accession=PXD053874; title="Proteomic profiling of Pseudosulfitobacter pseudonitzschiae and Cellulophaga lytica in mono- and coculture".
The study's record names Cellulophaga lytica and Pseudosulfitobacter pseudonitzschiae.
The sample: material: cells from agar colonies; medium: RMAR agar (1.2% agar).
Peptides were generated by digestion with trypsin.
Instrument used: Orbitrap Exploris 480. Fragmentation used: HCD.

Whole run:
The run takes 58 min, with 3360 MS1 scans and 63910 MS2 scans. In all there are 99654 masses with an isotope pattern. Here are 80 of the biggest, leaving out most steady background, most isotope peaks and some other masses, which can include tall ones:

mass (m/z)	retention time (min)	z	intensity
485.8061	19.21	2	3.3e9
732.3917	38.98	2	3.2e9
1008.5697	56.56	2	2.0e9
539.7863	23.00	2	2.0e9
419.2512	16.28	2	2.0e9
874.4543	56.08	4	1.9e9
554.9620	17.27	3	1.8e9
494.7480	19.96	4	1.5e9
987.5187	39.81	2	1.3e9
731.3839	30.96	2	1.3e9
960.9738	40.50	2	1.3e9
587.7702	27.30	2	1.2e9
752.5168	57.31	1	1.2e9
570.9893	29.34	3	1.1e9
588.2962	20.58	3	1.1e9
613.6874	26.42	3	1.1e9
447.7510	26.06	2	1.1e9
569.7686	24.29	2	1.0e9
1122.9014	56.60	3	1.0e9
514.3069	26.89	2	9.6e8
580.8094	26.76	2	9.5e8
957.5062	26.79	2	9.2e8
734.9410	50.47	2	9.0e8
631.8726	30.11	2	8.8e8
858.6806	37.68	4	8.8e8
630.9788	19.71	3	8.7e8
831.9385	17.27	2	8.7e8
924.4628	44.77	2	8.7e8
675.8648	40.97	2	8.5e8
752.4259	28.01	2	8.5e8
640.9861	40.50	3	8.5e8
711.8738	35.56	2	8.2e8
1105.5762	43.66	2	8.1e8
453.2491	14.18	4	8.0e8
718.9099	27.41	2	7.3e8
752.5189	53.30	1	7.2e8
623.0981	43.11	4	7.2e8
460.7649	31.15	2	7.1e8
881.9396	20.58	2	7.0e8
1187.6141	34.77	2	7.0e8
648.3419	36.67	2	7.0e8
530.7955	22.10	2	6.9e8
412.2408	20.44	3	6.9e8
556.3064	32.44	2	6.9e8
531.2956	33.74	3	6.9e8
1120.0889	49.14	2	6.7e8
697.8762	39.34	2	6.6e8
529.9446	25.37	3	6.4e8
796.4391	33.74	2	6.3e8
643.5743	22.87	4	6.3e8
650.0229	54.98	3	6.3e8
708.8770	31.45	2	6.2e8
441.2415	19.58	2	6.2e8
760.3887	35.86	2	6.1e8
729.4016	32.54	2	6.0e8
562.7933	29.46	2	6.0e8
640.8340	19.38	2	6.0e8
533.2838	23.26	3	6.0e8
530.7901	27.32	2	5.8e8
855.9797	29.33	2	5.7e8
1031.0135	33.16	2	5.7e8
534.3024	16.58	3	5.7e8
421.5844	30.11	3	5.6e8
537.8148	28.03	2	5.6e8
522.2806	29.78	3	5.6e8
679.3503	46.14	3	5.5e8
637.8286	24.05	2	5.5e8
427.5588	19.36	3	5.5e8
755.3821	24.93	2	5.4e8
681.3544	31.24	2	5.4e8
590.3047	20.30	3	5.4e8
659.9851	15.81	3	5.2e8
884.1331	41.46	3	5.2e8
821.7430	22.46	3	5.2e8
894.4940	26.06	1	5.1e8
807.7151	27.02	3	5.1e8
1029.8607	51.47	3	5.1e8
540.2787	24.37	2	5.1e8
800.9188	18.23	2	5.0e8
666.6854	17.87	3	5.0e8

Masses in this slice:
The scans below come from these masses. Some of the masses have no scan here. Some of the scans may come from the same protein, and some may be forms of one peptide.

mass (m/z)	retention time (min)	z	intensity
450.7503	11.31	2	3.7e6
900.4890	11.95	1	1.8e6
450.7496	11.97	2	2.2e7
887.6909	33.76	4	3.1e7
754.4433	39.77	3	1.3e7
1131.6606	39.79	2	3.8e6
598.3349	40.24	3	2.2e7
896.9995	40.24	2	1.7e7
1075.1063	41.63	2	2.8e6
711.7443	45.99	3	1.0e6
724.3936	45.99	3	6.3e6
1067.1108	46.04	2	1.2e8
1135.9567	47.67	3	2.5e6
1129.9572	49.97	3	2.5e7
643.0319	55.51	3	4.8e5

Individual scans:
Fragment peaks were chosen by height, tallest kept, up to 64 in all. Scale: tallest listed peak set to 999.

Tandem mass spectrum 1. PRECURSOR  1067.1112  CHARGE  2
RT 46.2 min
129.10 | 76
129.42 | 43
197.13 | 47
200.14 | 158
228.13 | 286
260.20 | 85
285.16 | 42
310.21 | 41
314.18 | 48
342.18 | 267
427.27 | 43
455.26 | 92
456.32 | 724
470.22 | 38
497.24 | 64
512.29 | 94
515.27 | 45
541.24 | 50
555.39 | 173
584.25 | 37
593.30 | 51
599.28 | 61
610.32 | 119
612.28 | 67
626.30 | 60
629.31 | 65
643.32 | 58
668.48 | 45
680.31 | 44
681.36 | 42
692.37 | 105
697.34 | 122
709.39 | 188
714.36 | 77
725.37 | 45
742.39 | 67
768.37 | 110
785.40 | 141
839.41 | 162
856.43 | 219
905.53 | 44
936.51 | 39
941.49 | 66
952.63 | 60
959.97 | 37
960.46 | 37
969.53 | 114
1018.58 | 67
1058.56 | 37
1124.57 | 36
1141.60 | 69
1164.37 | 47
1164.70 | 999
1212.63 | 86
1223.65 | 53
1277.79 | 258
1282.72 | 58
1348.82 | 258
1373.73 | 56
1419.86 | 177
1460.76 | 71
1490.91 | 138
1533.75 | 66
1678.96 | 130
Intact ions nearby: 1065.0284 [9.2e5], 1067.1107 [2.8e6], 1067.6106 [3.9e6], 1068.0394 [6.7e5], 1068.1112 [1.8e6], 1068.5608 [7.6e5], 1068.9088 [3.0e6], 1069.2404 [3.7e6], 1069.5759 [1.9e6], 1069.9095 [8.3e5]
Ion assignments: {"129.10": "y1-H2O", "197.13": "int VP", "200.14": "a2", "228.13": "b2", "260.20": "y2", "285.16": "int NIG", "310.21": "int IVP", "342.18": "b3", "427.27": "a4", "455.26": "b4", "456.32": "y4", "497.24": "int PDGNL", "512.29": "b5", "555.39": "y5", "610.32": "int PDGNLI", "626.30": "b6-NH3", "643.32": "b6", "668.48": "y6", "697.34": "b7-NH3", "714.36": "b7", "768.37": "b8-NH3", "785.40": "b8", "839.41": "b9-NH3", "856.43": "b9", "952.63": "y9", "969.53": "b10", "1164.70": "y11", "1277.79": "y12", "1348.82": "y13", "1419.86": "y14", "1490.91": "y15", "1678.96": "y17"}
What it could be:
1. NINIGMAAALPDGNLIVPVIK, 0.99
Protein: Dihydrolipoamide acetyltransferase component of pyruvate dehydrogenase complex (Celly_0487, F0R9Z3)

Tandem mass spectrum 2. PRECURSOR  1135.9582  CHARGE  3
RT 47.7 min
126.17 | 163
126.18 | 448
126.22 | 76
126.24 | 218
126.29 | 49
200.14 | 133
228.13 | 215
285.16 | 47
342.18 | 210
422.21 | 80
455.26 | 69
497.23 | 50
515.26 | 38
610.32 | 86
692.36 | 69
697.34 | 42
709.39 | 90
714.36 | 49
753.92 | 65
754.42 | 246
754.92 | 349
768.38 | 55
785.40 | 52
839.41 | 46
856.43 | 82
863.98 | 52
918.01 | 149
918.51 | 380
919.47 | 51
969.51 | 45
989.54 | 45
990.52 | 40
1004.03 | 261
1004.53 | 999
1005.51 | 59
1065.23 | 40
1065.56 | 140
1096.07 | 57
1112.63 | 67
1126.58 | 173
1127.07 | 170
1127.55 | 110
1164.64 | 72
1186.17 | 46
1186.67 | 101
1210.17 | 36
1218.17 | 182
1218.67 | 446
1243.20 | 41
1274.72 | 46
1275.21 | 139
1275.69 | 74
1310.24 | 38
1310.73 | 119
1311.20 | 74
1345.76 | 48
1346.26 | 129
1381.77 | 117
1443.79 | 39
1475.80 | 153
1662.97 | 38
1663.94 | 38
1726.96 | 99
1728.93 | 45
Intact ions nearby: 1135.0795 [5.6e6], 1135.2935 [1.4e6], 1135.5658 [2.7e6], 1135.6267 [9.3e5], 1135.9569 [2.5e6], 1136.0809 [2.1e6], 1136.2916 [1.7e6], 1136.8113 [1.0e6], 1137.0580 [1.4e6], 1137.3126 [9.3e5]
Ion assignments: {"200.14": "a2", "228.13": "b2", "285.16": "int NIG", "342.18": "b3", "422.21": "y4", "455.26": "b4", "697.34": "b7-NH3", "709.39": "y13 2+", "714.36": "b7", "768.38": "b8-NH3", "785.40": "b8", "839.41": "b9-NH3", "856.43": "b9", "863.98": "y16 2+", "969.51": "b10", "989.54": "y9", "1112.63": "y21 2+", "1186.67": "y23-CH4SO 2+", "1210.17": "y23-NH3 2+", "1218.67": "y23 2+", "1275.21": "y24 2+", "1310.73": "y25 2+", "1346.26": "y26 2+", "1381.77": "y27 2+", "1443.79": "y29-CH4SO 2+", "1475.80": "y29 2+", "1662.97": "y16-CH4SO", "1726.96": "y16"}
What it could be:
1. NINIGMAAALPDGN(+0.98)LIVPVIKNADQLNLVGM(+15.99)AK as its M+1 isotope, 0.85
2. NINIGMAAALPDGNLIVPVIKNADQLNLVGM(+15.99)AK as its M+2 isotope, 0.05
A deamidated peptide is hard to tell from a heavier isotope of the unmodified one.
Protein: Dihydrolipoamide acetyltransferase component of pyruvate dehydrogenase complex (Celly_0487, F0R9Z3)

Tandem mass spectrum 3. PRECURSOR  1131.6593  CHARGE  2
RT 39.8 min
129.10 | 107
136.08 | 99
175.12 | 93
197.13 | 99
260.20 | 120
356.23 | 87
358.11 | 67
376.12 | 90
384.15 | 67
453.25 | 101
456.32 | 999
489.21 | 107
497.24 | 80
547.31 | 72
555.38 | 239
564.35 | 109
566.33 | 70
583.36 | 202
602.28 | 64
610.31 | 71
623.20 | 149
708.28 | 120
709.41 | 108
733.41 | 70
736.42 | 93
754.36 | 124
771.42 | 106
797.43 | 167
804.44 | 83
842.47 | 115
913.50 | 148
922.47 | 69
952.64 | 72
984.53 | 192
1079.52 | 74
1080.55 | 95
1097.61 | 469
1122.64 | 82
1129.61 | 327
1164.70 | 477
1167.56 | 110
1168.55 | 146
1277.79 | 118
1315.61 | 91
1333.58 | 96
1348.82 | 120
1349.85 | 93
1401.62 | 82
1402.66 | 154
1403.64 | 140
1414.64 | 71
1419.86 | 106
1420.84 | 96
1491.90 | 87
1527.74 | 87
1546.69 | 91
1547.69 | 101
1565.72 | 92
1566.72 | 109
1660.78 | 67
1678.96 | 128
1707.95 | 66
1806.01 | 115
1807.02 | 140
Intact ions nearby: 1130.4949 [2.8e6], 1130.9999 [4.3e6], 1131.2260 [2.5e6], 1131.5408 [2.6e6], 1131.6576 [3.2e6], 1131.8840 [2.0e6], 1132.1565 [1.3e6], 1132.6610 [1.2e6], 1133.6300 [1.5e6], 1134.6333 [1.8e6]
Ion assignments: {"129.10": "y1-H2O", "197.13": "int VP", "260.20": "y2", "356.23": "b3", "384.15": "int PDGN", "453.25": "b4-NH3", "456.32": "y4", "497.24": "int PDGNL", "555.38": "y5", "566.33": "b5-NH3", "583.36": "b5", "771.42": "b7", "797.43": "b16 2+", "842.47": "b8", "913.50": "b9", "984.53": "b10", "1097.61": "b11", "1122.64": "precursor-NH3 2+", "1164.70": "y11", "1277.79": "y12", "1348.82": "y13", "1419.86": "y14", "1678.96": "y17", "1806.01": "b18", "1807.02": "b18 isotope"}
What it could be:
1. KNINIGMAAALPDGNLIVPVIK as its M+1 isotope, 0.99
Protein: Dihydrolipoamide acetyltransferase component of pyruvate dehydrogenase complex (Celly_0487, F0R9Z3)

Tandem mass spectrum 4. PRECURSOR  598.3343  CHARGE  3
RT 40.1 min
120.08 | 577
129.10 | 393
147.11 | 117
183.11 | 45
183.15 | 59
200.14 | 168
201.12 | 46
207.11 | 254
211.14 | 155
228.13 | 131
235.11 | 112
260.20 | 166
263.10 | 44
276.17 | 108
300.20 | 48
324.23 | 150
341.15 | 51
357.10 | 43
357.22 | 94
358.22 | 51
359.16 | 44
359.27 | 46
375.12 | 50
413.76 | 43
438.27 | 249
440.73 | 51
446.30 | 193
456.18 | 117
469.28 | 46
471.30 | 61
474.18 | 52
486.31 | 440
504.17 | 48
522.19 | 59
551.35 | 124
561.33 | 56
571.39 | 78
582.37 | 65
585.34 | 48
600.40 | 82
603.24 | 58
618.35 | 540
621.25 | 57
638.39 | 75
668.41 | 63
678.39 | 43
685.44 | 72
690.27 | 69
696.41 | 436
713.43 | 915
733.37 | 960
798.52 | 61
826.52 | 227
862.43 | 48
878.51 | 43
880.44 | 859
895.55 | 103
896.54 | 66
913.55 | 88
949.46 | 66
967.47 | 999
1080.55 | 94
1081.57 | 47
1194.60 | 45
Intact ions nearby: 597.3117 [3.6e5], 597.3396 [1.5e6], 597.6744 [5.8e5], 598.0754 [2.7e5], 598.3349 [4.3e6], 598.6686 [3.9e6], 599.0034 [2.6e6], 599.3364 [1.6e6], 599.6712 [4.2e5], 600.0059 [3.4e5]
Ion assignments: {"120.08": "imm(F)", "129.10": "y1-H2O", "147.11": "y1", "183.11": "int IS-H2O", "183.15": "int PL-CO", "200.14": "int IN-CO", "201.12": "int IS", "207.11": "int SF-CO", "211.14": "int PL", "228.13": "int IN", "235.11": "int SF", "260.20": "y2", "263.10": "int FD", "276.17": "b2", "300.20": "b5 2+", "324.23": "int PLI", "357.22": "b6 2+", "358.22": "int FPL", "359.16": "int GDSV", "359.27": "y3", "375.12": "int DGDS", "413.76": "b7 2+", "438.27": "int PLIN", "440.73": "y8 2+", "446.30": "y4", "469.28": "b4-NH3", "471.30": "int FPLI", "486.31": "b4", "551.35": "int PLINI", "561.33": "y5", "582.37": "b5-NH3", "618.35": "y6", "638.39": "int PLINIS", "685.44": "a6", "696.41": "b6-NH3", "713.43": "b6", "733.37": "y7", "798.52": "a7", "826.52": "b7", "862.43": "y8-H2O", "880.44": "y8", "895.55": "b8-H2O", "913.55": "b8", "949.46": "y9-H2O", "967.47": "y9", "1080.55": "y10", "1194.60": "y11"}
What it could be:
1. KFPLINISFDGDSVIK, 0.99
Protein: Dihydrolipoamide acetyltransferase component of pyruvate dehydrogenase complex (Celly_0487, F0R9Z3)

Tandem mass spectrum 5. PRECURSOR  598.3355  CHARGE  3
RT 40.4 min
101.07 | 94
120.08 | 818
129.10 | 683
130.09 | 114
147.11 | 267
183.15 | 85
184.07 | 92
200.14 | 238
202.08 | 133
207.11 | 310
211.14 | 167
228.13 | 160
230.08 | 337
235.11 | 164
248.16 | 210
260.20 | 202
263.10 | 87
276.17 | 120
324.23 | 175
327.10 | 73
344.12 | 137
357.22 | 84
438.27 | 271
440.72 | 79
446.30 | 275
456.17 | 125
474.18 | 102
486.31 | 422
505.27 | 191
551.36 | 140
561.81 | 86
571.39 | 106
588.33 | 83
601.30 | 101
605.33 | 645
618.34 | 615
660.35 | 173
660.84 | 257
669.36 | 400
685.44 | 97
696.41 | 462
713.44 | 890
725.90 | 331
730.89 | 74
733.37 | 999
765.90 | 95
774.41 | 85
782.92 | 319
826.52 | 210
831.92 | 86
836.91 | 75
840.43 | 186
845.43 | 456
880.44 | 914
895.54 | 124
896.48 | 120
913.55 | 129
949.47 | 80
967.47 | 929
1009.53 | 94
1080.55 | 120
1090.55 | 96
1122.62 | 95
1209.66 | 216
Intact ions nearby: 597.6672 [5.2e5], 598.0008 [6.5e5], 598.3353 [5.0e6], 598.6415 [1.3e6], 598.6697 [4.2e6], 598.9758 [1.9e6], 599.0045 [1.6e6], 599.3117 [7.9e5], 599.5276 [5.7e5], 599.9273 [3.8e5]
The same precursor as scan 4 and at about the same time. Recurring here: scan 4's y2, y4, y6, y7, y8, y8 2+, y9 and y10.
Ion assignments: {"120.08": "imm(F)", "129.10": "y1-H2O", "130.09": "y1-NH3", "147.11": "y1", "183.15": "int PL-CO", "200.14": "int IN-CO", "207.11": "int SF-CO", "211.14": "int PL", "228.13": "int IN", "235.11": "int SF", "260.20": "y2", "263.10": "int FD", "276.17": "b2", "324.23": "int PLI", "357.22": "b6 2+", "438.27": "int PLIN", "440.72": "y8 2+", "446.30": "y4", "486.31": "b4", "551.36": "int PLINI", "588.33": "b10 2+", "618.34": "y6", "685.44": "a6", "696.41": "b6-NH3", "713.44": "b6", "733.37": "y7", "826.52": "b7", "880.44": "y8", "895.54": "b8-H2O", "913.55": "b8", "949.47": "y9-H2O", "967.47": "y9", "1080.55": "y10"}
What it could be:
1. KFPLINISFDGDSVIK, 0.99
Protein: Dihydrolipoamide acetyltransferase component of pyruvate dehydrogenase complex (Celly_0487, F0R9Z3)

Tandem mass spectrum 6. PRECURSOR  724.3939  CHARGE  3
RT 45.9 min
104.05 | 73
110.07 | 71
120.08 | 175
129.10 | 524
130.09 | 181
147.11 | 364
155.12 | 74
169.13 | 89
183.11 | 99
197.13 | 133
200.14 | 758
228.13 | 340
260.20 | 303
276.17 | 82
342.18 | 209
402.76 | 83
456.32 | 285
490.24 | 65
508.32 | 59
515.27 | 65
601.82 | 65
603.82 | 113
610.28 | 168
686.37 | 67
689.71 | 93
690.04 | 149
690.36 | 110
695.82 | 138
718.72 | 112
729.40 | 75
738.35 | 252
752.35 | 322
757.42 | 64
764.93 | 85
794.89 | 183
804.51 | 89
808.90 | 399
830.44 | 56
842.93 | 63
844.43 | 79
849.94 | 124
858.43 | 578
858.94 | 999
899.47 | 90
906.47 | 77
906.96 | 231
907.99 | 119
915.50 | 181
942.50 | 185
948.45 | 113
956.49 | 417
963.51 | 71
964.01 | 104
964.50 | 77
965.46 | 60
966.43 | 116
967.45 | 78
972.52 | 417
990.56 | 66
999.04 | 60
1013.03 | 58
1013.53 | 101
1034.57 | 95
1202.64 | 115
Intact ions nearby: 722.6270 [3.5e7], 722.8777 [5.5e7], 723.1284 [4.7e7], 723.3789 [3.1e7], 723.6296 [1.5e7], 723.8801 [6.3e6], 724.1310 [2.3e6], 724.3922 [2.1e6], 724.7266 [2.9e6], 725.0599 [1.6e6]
Against scan 1, the neutral mass is about 37.95 Da heavier. Recurring here: scan 1's b2, b3, y2 and y4. Moved by the same mass: that scan's y11 to 1202.64.
Ion assignments: {"104.05": "imm(M)", "129.10": "y1-H2O", "130.09": "y1-NH3", "147.11": "y1", "169.13": "int VP-CO", "197.13": "int VP", "200.14": "a2", "228.13": "b2", "260.20": "y2", "342.18": "b3", "456.32": "y4", "601.82": "y11 2+", "718.72": "precursor-NH3 3+", "729.40": "y14 2+", "764.93": "y15 2+", "830.44": "y16 2+", "849.94": "y17-H2O 2+", "858.94": "y17 2+", "915.50": "y18 2+", "963.51": "y19-H2O 2+", "964.01": "y19-NH3 2+", "972.52": "y19 2+", "1202.64": "y11"}
What it could be:
1. NINIGMAAALPDGNLIVPVIK plus a calcium ion in place of two protons (+37.947 Da), site not determined, 0.90
Protein: Dihydrolipoamide acetyltransferase component of pyruvate dehydrogenase complex (Celly_0487, F0R9Z3)

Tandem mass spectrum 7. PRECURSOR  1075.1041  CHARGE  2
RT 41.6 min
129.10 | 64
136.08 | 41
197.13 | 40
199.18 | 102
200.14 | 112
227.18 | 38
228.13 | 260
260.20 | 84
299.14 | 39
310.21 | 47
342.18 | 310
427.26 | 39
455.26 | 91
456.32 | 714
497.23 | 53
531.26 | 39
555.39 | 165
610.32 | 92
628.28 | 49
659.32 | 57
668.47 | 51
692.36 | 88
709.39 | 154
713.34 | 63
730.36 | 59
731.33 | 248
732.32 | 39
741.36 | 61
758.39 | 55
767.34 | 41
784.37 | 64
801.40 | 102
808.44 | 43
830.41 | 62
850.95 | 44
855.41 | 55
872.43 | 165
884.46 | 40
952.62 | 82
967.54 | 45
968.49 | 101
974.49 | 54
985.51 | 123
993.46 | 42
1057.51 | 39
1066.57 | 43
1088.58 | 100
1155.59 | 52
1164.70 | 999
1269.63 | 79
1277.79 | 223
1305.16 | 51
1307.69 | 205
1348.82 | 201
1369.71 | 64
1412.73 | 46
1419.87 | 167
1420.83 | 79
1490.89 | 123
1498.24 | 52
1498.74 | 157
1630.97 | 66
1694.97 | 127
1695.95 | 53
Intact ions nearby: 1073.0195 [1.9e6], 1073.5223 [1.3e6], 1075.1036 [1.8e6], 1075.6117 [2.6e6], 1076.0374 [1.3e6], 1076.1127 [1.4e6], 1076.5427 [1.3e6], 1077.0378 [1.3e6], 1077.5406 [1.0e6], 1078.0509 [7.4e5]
Against scan 1, the neutral mass is about 15.99 Da heavier. The peaks in common include scan 1's y5, y6, y9, y11, y12, y13, y14 and y15. Moved by the same mass: that scan's b6 to 659.32, b7 to 730.36, b8 to 801.40, b9 to 872.43, b10 to 985.51.
Ion assignments: {"129.10": "y1-H2O", "197.13": "int VP", "199.18": "int LI-CO", "200.14": "a2", "227.18": "int LI", "228.13": "b2", "260.20": "y2", "310.21": "int IVP", "342.18": "b3", "455.26": "b4", "456.32": "y4", "497.23": "int PDGNL", "555.39": "y5", "610.32": "int PDGNLI", "659.32": "b6", "668.47": "y6", "713.34": "b7-NH3", "730.36": "b7", "784.37": "b8-NH3", "801.40": "b8", "855.41": "b9-NH3", "872.43": "b9", "952.62": "y9", "968.49": "b10-NH3", "985.51": "b10", "1164.70": "y11", "1277.79": "y12", "1348.82": "y13", "1419.87": "y14", "1490.89": "y15", "1694.97": "y17"}
What it could be:
1. NINIGM(+15.99)AAALPDGNLIVPVIK, 0.99
Protein: Dihydrolipoamide acetyltransferase component of pyruvate dehydrogenase complex (Celly_0487, F0R9Z3)

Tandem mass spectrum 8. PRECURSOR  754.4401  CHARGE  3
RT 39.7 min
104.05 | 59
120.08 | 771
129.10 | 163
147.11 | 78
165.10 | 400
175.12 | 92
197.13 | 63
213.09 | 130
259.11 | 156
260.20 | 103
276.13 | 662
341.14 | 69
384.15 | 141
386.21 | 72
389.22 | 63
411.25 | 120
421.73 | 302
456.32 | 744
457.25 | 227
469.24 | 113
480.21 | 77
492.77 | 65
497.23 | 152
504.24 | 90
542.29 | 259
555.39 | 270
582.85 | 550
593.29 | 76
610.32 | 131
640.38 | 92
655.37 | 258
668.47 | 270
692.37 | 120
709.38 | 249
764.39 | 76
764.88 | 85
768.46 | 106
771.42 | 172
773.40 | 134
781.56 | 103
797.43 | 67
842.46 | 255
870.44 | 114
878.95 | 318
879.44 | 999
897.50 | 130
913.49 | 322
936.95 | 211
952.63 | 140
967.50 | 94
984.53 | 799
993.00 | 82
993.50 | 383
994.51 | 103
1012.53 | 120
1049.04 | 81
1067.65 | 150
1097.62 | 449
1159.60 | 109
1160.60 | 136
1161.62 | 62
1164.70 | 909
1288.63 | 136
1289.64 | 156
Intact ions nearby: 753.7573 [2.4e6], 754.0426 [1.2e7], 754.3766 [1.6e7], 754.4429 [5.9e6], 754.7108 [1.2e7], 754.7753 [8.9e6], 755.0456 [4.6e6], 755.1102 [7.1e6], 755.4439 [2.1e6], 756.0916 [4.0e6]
Against scan 1, this peptide measures about 128.09 Da heavier. Recurring here: that scan's y2, y4, y5, y6, y9 and y11. Shifted by that mass: that scan's b5 to 640.38 (b6 here), b6 to 771.42 (b7 here), b7 to 842.46 (b8 here), b8 to 913.49 (b9 here), b9 to 984.53 (b10 here).
Ion assignments: {"104.05": "imm(M)", "129.10": "y1-H2O", "147.11": "y1", "197.13": "int VP", "213.09": "int PD", "260.20": "y2", "384.15": "int PDGN", "386.21": "b7 2+", "421.73": "b8 2+", "456.32": "y4", "457.25": "b9 2+", "492.77": "b10 2+", "497.23": "int PDGNL", "555.39": "y5", "582.85": "y11 2+", "610.32": "int PDGNLI", "640.38": "b6", "668.47": "y6", "771.42": "b7", "781.56": "y7", "797.43": "b16 2+", "842.46": "b8", "913.49": "b9", "952.63": "y9", "967.50": "b10-NH3", "984.53": "b10", "1067.65": "y10", "1097.62": "b11", "1164.70": "y11"}
What it could be:
1. KNINIGMAAALPDGNLIVPVIK, 0.99
Protein: Dihydrolipoamide acetyltransferase component of pyruvate dehydrogenase complex (Celly_0487, F0R9Z3)
Likely interfering peptide: FQLDPDQKEFDEIIMHVR/3 at m/z 754.04, with y1 175.12, b2 276.13, b3 389.22, y3 411.25, b4 504.24, y4 542.29, y5 655.37, y6 768.46, y7 897.50, y8 1012.53, y9 1159.60, y10 1288.63

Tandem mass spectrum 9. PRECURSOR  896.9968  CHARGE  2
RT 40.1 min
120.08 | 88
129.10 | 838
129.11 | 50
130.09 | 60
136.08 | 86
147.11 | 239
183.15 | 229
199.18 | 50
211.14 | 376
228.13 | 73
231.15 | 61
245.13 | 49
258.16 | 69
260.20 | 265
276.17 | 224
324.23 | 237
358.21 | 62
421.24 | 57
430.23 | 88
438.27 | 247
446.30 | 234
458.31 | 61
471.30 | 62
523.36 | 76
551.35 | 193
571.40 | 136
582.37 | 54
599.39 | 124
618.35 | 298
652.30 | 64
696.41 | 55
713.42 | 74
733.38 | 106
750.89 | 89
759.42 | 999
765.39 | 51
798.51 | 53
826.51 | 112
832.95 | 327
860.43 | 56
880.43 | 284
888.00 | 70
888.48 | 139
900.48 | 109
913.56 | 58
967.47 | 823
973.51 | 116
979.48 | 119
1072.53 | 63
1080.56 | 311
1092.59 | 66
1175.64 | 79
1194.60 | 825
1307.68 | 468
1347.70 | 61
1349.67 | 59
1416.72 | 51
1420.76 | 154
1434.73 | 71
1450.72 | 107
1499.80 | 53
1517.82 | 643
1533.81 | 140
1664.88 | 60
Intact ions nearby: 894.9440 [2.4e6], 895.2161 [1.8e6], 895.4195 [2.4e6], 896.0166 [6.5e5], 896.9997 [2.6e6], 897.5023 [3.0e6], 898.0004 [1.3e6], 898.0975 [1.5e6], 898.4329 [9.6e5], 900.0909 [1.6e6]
Same neutral mass as scan 4, at another charge and at about the same time. Shared peaks include that scan's y2, y4, y6, y7, y8, y9, y10 and y11.
Ion assignments: {"120.08": "imm(F)", "129.10": "y1-H2O", "130.09": "y1-NH3", "147.11": "y1", "183.15": "int PL-CO", "211.14": "int PL", "228.13": "int IN", "245.13": "int FP", "258.16": "b2-H2O", "260.20": "y2", "276.17": "b2", "324.23": "int PLI", "358.21": "int FPL", "438.27": "int PLIN", "446.30": "y4", "471.30": "int FPLI", "551.35": "int PLINI", "571.40": "a5", "582.37": "b5-NH3", "599.39": "b5", "618.35": "y6", "696.41": "b6-NH3", "733.38": "y7", "750.89": "y14-NH3 2+", "759.42": "y14 2+", "826.51": "b7", "832.95": "y15 2+", "880.43": "y8", "888.00": "precursor-H2O 2+", "888.48": "precursor-NH3 2+", "913.56": "b8", "967.47": "y9", "1080.56": "y10", "1175.64": "b10", "1194.60": "y11", "1307.68": "y12", "1347.70": "b12", "1416.72": "b13-H2O", "1420.76": "y13", "1434.73": "b13", "1499.80": "y14-H2O", "1517.82": "y14", "1533.81": "b14", "1664.88": "y15"}
What it could be:
1. KFPLINISFDGDSVIK, 0.99
Protein: Dihydrolipoamide acetyltransferase component of pyruvate dehydrogenase complex (Celly_0487, F0R9Z3)

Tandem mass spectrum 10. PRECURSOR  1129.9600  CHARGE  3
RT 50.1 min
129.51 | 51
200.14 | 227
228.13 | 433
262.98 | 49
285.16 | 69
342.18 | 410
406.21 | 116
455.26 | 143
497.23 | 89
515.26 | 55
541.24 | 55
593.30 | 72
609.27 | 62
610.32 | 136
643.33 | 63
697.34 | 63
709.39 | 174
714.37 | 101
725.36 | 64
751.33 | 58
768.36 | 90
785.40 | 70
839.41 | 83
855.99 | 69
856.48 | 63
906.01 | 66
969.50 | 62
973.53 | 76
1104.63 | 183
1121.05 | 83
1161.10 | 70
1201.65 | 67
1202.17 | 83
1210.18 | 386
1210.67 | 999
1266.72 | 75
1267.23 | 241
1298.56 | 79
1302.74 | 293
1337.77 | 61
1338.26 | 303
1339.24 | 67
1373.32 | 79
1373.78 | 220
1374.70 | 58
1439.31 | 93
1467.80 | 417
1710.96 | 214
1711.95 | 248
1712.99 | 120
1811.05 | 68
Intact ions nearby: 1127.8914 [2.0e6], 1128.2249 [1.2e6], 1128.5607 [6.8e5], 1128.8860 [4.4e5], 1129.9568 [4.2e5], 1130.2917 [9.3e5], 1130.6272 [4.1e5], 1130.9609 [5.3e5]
Against scan 1, the neutral mass is about 1254.65 Da heavier. Shared peaks include scan 1's b2, b3, b4, b6, b7 and b8. Shifted by that mass: scan 1's y4 to 1710.96 (y16 here).
Ion assignments: {"200.14": "a2", "228.13": "b2", "285.16": "int NIG", "342.18": "b3", "406.21": "y4", "455.26": "b4", "643.33": "b6", "697.34": "b7-NH3", "714.37": "b7", "768.36": "b8-NH3", "785.40": "b8", "839.41": "b9-NH3", "855.99": "y16 2+", "1201.65": "y23-NH3 2+", "1210.18": "y23 2+", "1210.67": "y23 2+ isotope", "1266.72": "y24 2+", "1337.77": "y26 2+", "1710.96": "y16"}
What it could be:
1. NINIGMAAALPDGNLIVPVIKNADQLNLVGMAK, 0.90
Protein: Dihydrolipoamide acetyltransferase component of pyruvate dehydrogenase complex (Celly_0487, F0R9Z3)

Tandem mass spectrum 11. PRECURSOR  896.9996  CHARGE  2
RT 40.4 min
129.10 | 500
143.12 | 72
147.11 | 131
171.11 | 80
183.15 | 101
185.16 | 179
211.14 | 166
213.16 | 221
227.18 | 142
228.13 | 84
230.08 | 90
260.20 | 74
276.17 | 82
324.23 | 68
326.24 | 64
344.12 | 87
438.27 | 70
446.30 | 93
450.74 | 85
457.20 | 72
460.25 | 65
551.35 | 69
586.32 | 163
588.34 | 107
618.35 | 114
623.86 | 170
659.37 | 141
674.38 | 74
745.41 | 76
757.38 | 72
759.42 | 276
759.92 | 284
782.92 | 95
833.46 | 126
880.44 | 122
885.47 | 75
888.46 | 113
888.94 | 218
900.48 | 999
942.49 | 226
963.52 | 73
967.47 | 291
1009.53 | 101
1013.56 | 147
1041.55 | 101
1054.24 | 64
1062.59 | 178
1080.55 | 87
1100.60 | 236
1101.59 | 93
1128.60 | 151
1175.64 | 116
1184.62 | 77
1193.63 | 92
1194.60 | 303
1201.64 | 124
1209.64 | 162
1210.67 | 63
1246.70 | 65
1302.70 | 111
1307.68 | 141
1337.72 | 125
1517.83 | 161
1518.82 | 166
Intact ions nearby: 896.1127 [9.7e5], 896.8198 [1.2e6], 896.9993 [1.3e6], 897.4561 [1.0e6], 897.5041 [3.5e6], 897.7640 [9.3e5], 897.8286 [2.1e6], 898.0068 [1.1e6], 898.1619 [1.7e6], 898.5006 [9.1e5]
Same neutral mass as scan 5, at another charge and at about the same time. The peaks in common include that scan's b10 2+, y1, y2, y4, y6, y8, y9 and y10.
Ion assignments: {"129.10": "y1-H2O", "147.11": "y1", "260.20": "y2", "276.17": "b2", "324.23": "int PLI", "438.27": "int PLIN", "446.30": "y4", "588.34": "b10 2+", "618.35": "y6", "759.42": "y14 2+", "759.92": "y14 2+ isotope", "880.44": "y8", "967.47": "y9", "1080.55": "y10", "1175.64": "b10", "1194.60": "y11", "1307.68": "y12", "1517.83": "y14", "1518.82": "y14 isotope"}
What it could be:
1. KFPLINISFDGDSVIK, 0.99
Protein: Dihydrolipoamide acetyltransferase component of pyruvate dehydrogenase complex (Celly_0487, F0R9Z3)

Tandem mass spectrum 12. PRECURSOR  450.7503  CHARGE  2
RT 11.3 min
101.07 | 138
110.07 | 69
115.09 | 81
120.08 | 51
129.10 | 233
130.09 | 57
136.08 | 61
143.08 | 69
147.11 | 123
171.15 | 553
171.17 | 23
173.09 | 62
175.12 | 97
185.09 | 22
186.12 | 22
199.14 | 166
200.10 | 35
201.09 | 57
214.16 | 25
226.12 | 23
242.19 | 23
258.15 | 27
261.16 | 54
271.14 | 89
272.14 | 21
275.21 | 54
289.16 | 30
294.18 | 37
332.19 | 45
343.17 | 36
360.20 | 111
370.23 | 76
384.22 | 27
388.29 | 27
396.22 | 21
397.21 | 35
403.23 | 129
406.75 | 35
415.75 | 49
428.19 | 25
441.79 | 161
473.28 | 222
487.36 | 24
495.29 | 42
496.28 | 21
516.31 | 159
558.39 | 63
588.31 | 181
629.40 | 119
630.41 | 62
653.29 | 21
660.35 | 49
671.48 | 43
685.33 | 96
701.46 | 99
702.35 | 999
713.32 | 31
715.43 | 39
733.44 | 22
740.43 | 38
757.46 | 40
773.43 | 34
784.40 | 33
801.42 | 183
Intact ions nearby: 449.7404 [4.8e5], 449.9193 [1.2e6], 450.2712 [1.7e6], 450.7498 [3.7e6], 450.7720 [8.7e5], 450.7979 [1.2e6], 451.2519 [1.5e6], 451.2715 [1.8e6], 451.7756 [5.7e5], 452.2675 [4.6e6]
Ion assignments: {"171.15": "a2", "175.12": "y1", "199.14": "b2", "272.14": "y2-NH3", "289.16": "y2", "360.20": "y3", "473.28": "y4", "588.31": "y5", "685.33": "y6-NH3", "702.35": "y6", "784.40": "y7-NH3", "801.42": "y7"}
What it could be:
1. VVNDLANR, 0.99
Protein: Dihydrolipoamide acetyltransferase component of pyruvate dehydrogenase complex (Celly_0487, F0R9Z3)
Likely interfering peptide: AAQIIAANK/2 at m/z 450.27, with b2 143.08, y1 147.11, y2 261.16, b3 271.14, y3 332.19, b4 384.22, y4 403.23, y5 516.31, y6 629.40, y7 757.46

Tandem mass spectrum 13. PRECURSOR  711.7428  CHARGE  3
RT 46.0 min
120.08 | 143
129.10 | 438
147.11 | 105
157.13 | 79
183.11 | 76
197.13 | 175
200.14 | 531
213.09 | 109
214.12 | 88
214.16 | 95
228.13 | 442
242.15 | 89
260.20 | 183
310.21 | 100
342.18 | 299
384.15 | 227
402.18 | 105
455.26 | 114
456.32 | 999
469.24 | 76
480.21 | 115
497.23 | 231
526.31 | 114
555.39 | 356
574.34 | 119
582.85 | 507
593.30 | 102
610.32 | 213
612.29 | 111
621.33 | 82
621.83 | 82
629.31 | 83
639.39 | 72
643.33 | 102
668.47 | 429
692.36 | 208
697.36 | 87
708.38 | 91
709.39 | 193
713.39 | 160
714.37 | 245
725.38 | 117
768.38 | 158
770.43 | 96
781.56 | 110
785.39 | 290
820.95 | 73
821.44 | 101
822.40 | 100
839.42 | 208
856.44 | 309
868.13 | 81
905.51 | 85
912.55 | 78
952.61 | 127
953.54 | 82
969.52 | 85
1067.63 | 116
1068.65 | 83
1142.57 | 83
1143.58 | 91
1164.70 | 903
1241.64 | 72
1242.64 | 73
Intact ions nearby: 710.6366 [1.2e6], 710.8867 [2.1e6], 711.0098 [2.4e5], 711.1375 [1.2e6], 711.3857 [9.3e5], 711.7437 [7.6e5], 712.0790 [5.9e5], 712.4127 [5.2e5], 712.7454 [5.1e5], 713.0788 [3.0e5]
The same neutral mass as scan 1, at another charge and at about the same time. Shared peaks include scan 1's b9, b10, y2, y4, y5, y6, y9 and y11.
Ion assignments: {"129.10": "y1-H2O", "147.11": "y1", "197.13": "int VP", "200.14": "a2", "213.09": "int PD", "214.12": "int AAA", "228.13": "b2", "260.20": "y2", "310.21": "int IVP", "342.18": "b3", "384.15": "int PDGN", "455.26": "b4", "456.32": "y4", "497.23": "int PDGNL", "555.39": "y5", "574.34": "y11-NH3 2+", "582.85": "y11 2+", "610.32": "int PDGNLI", "639.39": "y12 2+", "643.33": "b6", "668.47": "y6", "768.38": "b8-NH3", "781.56": "y7", "785.39": "b8", "839.42": "b9-NH3", "856.44": "b9", "952.61": "y9", "953.54": "y19 2+", "969.52": "b10", "1164.70": "y11"}
What it could be:
1. NINIGMAAALPDGNLIVPVIK, 0.99
Protein: Dihydrolipoamide acetyltransferase component of pyruvate dehydrogenase complex (Celly_0487, F0R9Z3)

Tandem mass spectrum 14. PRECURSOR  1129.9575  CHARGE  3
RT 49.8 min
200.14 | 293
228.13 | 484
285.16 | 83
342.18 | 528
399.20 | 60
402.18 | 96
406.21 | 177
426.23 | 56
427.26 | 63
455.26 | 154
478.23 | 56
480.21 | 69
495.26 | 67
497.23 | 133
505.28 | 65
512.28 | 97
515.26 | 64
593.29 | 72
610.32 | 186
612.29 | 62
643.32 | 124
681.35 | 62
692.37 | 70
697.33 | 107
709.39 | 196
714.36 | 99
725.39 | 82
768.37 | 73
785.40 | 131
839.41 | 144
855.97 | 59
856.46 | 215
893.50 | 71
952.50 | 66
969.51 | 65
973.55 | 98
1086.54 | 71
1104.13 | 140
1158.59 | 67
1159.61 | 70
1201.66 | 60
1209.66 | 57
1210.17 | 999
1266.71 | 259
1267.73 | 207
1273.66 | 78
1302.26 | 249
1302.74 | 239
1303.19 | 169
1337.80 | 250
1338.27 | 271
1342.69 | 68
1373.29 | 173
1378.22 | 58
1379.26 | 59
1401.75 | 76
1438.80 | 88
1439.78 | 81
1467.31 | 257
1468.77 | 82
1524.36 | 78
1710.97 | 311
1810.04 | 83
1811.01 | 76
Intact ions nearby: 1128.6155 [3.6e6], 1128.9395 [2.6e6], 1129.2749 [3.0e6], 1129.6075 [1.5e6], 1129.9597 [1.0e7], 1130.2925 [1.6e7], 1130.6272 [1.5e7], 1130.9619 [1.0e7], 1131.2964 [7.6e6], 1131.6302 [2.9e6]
Same precursor as scan 10 and at about the same time. Shared peaks include scan 10's b6, b7, b8, y4, y16, y16 2+, y23 2+ and y24 2+.
Ion assignments: {"200.14": "a2", "228.13": "b2", "285.16": "int NIG", "342.18": "b3", "406.21": "y4", "455.26": "b4", "495.26": "b5-NH3", "497.23": "int PDGNL", "505.28": "y5", "512.28": "b5", "610.32": "int PDGNLI", "643.32": "b6", "692.37": "y13-H2O 2+", "697.33": "b7-NH3", "714.36": "b7", "768.37": "b8-NH3", "785.40": "b8", "839.41": "b9-NH3", "855.97": "y16 2+", "952.50": "b10-NH3", "969.51": "b10", "973.55": "y9", "1104.13": "y21 2+", "1159.61": "y11", "1201.66": "y23-NH3 2+", "1210.17": "y23 2+", "1266.71": "y24 2+", "1273.66": "y12", "1373.29": "y27 2+", "1401.75": "y13", "1438.80": "y28 2+", "1467.31": "y29 2+", "1710.97": "y16", "1810.04": "y17"}
What it could be:
1. NINIGMAAALPDGNLIVPVIKNADQLNLVGMAK, 0.99
Protein: Dihydrolipoamide acetyltransferase component of pyruvate dehydrogenase complex (Celly_0487, F0R9Z3)

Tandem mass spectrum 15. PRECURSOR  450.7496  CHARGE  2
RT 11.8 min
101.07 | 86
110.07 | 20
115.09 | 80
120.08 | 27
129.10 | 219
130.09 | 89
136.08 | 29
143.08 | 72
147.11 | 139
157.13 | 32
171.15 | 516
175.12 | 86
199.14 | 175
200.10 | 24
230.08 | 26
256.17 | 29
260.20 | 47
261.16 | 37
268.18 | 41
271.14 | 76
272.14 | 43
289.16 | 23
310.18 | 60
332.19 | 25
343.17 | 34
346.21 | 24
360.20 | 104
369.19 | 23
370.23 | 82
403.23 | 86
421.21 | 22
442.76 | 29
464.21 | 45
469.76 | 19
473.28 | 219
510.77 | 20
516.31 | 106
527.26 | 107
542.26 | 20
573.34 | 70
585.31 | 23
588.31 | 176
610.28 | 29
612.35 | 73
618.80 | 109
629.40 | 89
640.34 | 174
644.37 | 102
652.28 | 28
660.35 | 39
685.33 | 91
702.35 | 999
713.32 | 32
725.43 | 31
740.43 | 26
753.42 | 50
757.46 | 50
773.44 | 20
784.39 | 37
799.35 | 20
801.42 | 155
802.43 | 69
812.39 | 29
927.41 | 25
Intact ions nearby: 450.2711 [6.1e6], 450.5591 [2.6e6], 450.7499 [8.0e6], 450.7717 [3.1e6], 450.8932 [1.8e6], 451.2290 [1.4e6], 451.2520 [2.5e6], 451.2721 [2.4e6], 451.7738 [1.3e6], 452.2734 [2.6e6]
The same precursor as scan 12. The peaks in common include that scan's b2, y1, y2, y3, y4, y5, y6 and y7.
Ion assignments: {"171.15": "a2", "175.12": "y1", "199.14": "b2", "230.08": "int ND", "272.14": "y2-NH3", "289.16": "y2", "360.20": "y3", "473.28": "y4", "588.31": "y5", "685.33": "y6-NH3", "702.35": "y6", "784.39": "y7-NH3", "801.42": "y7"}
What it could be:
1. VVNDLANR, 0.99
Protein: Dihydrolipoamide acetyltransferase component of pyruvate dehydrogenase complex (Celly_0487, F0R9Z3)
Likely interfering peptide: AAQIIAANK/2 at m/z 450.27, with b2 143.08, y1 147.11, y2 261.16, b3 271.14, y3 332.19, y4 403.23, y5 516.31, y6 629.40, b8 753.42, y7 757.46

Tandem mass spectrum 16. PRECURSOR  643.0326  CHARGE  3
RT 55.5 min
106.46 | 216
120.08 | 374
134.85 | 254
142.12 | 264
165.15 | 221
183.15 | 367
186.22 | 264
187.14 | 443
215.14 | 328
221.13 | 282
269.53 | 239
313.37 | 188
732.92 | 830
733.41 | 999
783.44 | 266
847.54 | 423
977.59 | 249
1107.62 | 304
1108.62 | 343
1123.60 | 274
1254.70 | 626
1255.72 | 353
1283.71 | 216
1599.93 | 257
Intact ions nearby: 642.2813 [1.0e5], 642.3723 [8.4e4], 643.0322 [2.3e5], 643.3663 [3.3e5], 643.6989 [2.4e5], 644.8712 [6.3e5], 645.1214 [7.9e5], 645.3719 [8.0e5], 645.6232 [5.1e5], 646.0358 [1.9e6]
Ion assignments: {"120.08": "imm(F)", "187.14": "a2", "215.14": "b2", "732.92": "y13 2+", "783.44": "y14 2+", "847.54": "y8", "1107.62": "y10", "1108.62": "y10 isotope", "1254.70": "y11"}
What it could be:
1. LTFTPIFMEAVAFAIKK, 0.90
Protein: Dihydrolipoamide acetyltransferase component of pyruvate dehydrogenase complex (Celly_0487, F0R9Z3)

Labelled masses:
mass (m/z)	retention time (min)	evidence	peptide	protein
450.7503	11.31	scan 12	VVNDLANR	Dihydrolipoamide acetyltransferase component of pyruvate dehydrogenase complex (F0R9Z3)
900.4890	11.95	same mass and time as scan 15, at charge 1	VVNDLANR	Dihydrolipoamide acetyltransferase component of pyruvate dehydrogenase complex (F0R9Z3)
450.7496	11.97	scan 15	VVNDLANR	Dihydrolipoamide acetyltransferase component of pyruvate dehydrogenase complex (F0R9Z3)
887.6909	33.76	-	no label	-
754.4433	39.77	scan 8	KNINIGMAAALPDGNLIVPVIK	Dihydrolipoamide acetyltransferase component of pyruvate dehydrogenase complex (F0R9Z3)
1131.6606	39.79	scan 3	KNINIGMAAALPDGNLIVPVIK as its M+1 isotope	Dihydrolipoamide acetyltransferase component of pyruvate dehydrogenase complex (F0R9Z3)
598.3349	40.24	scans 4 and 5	KFPLINISFDGDSVIK	Dihydrolipoamide acetyltransferase component of pyruvate dehydrogenase complex (F0R9Z3)
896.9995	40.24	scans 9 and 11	KFPLINISFDGDSVIK	Dihydrolipoamide acetyltransferase component of pyruvate dehydrogenase complex (F0R9Z3)
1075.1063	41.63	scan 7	NINIGM(+15.99)AAALPDGNLIVPVIK	Dihydrolipoamide acetyltransferase component of pyruvate dehydrogenase complex (F0R9Z3)
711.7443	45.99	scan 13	NINIGMAAALPDGNLIVPVIK	Dihydrolipoamide acetyltransferase component of pyruvate dehydrogenase complex (F0R9Z3)
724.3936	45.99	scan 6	NINIGMAAALPDGNLIVPVIK with a calcium ion in place of two protons (+37.947 Da); the site is not settled	Dihydrolipoamide acetyltransferase component of pyruvate dehydrogenase complex (F0R9Z3)
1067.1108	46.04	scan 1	NINIGMAAALPDGNLIVPVIK	Dihydrolipoamide acetyltransferase component of pyruvate dehydrogenase complex (F0R9Z3)
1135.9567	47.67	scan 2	NINIGMAAALPDGN(+0.98)LIVPVIKNADQLNLVGM(+15.99)AK as its M+1 isotope	Dihydrolipoamide acetyltransferase component of pyruvate dehydrogenase complex (F0R9Z3)
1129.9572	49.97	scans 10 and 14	NINIGMAAALPDGNLIVPVIKNADQLNLVGMAK	Dihydrolipoamide acetyltransferase component of pyruvate dehydrogenase complex (F0R9Z3)
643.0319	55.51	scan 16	LTFTPIFMEAVAFAIKK	Dihydrolipoamide acetyltransferase component of pyruvate dehydrogenase complex (F0R9Z3)

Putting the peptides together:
- Scans 1, 2, 3, 4, 5, 6, 7, 8, 9, 10, 11, 12, 13, 14, 15 and 16: 6 peptides of Dihydrolipoamide acetyltransferase component of pyruvate dehydrogenase complex (Celly_0487, F0R9Z3). These scans cover residues 270-301 and 303-344 of its 447 residues.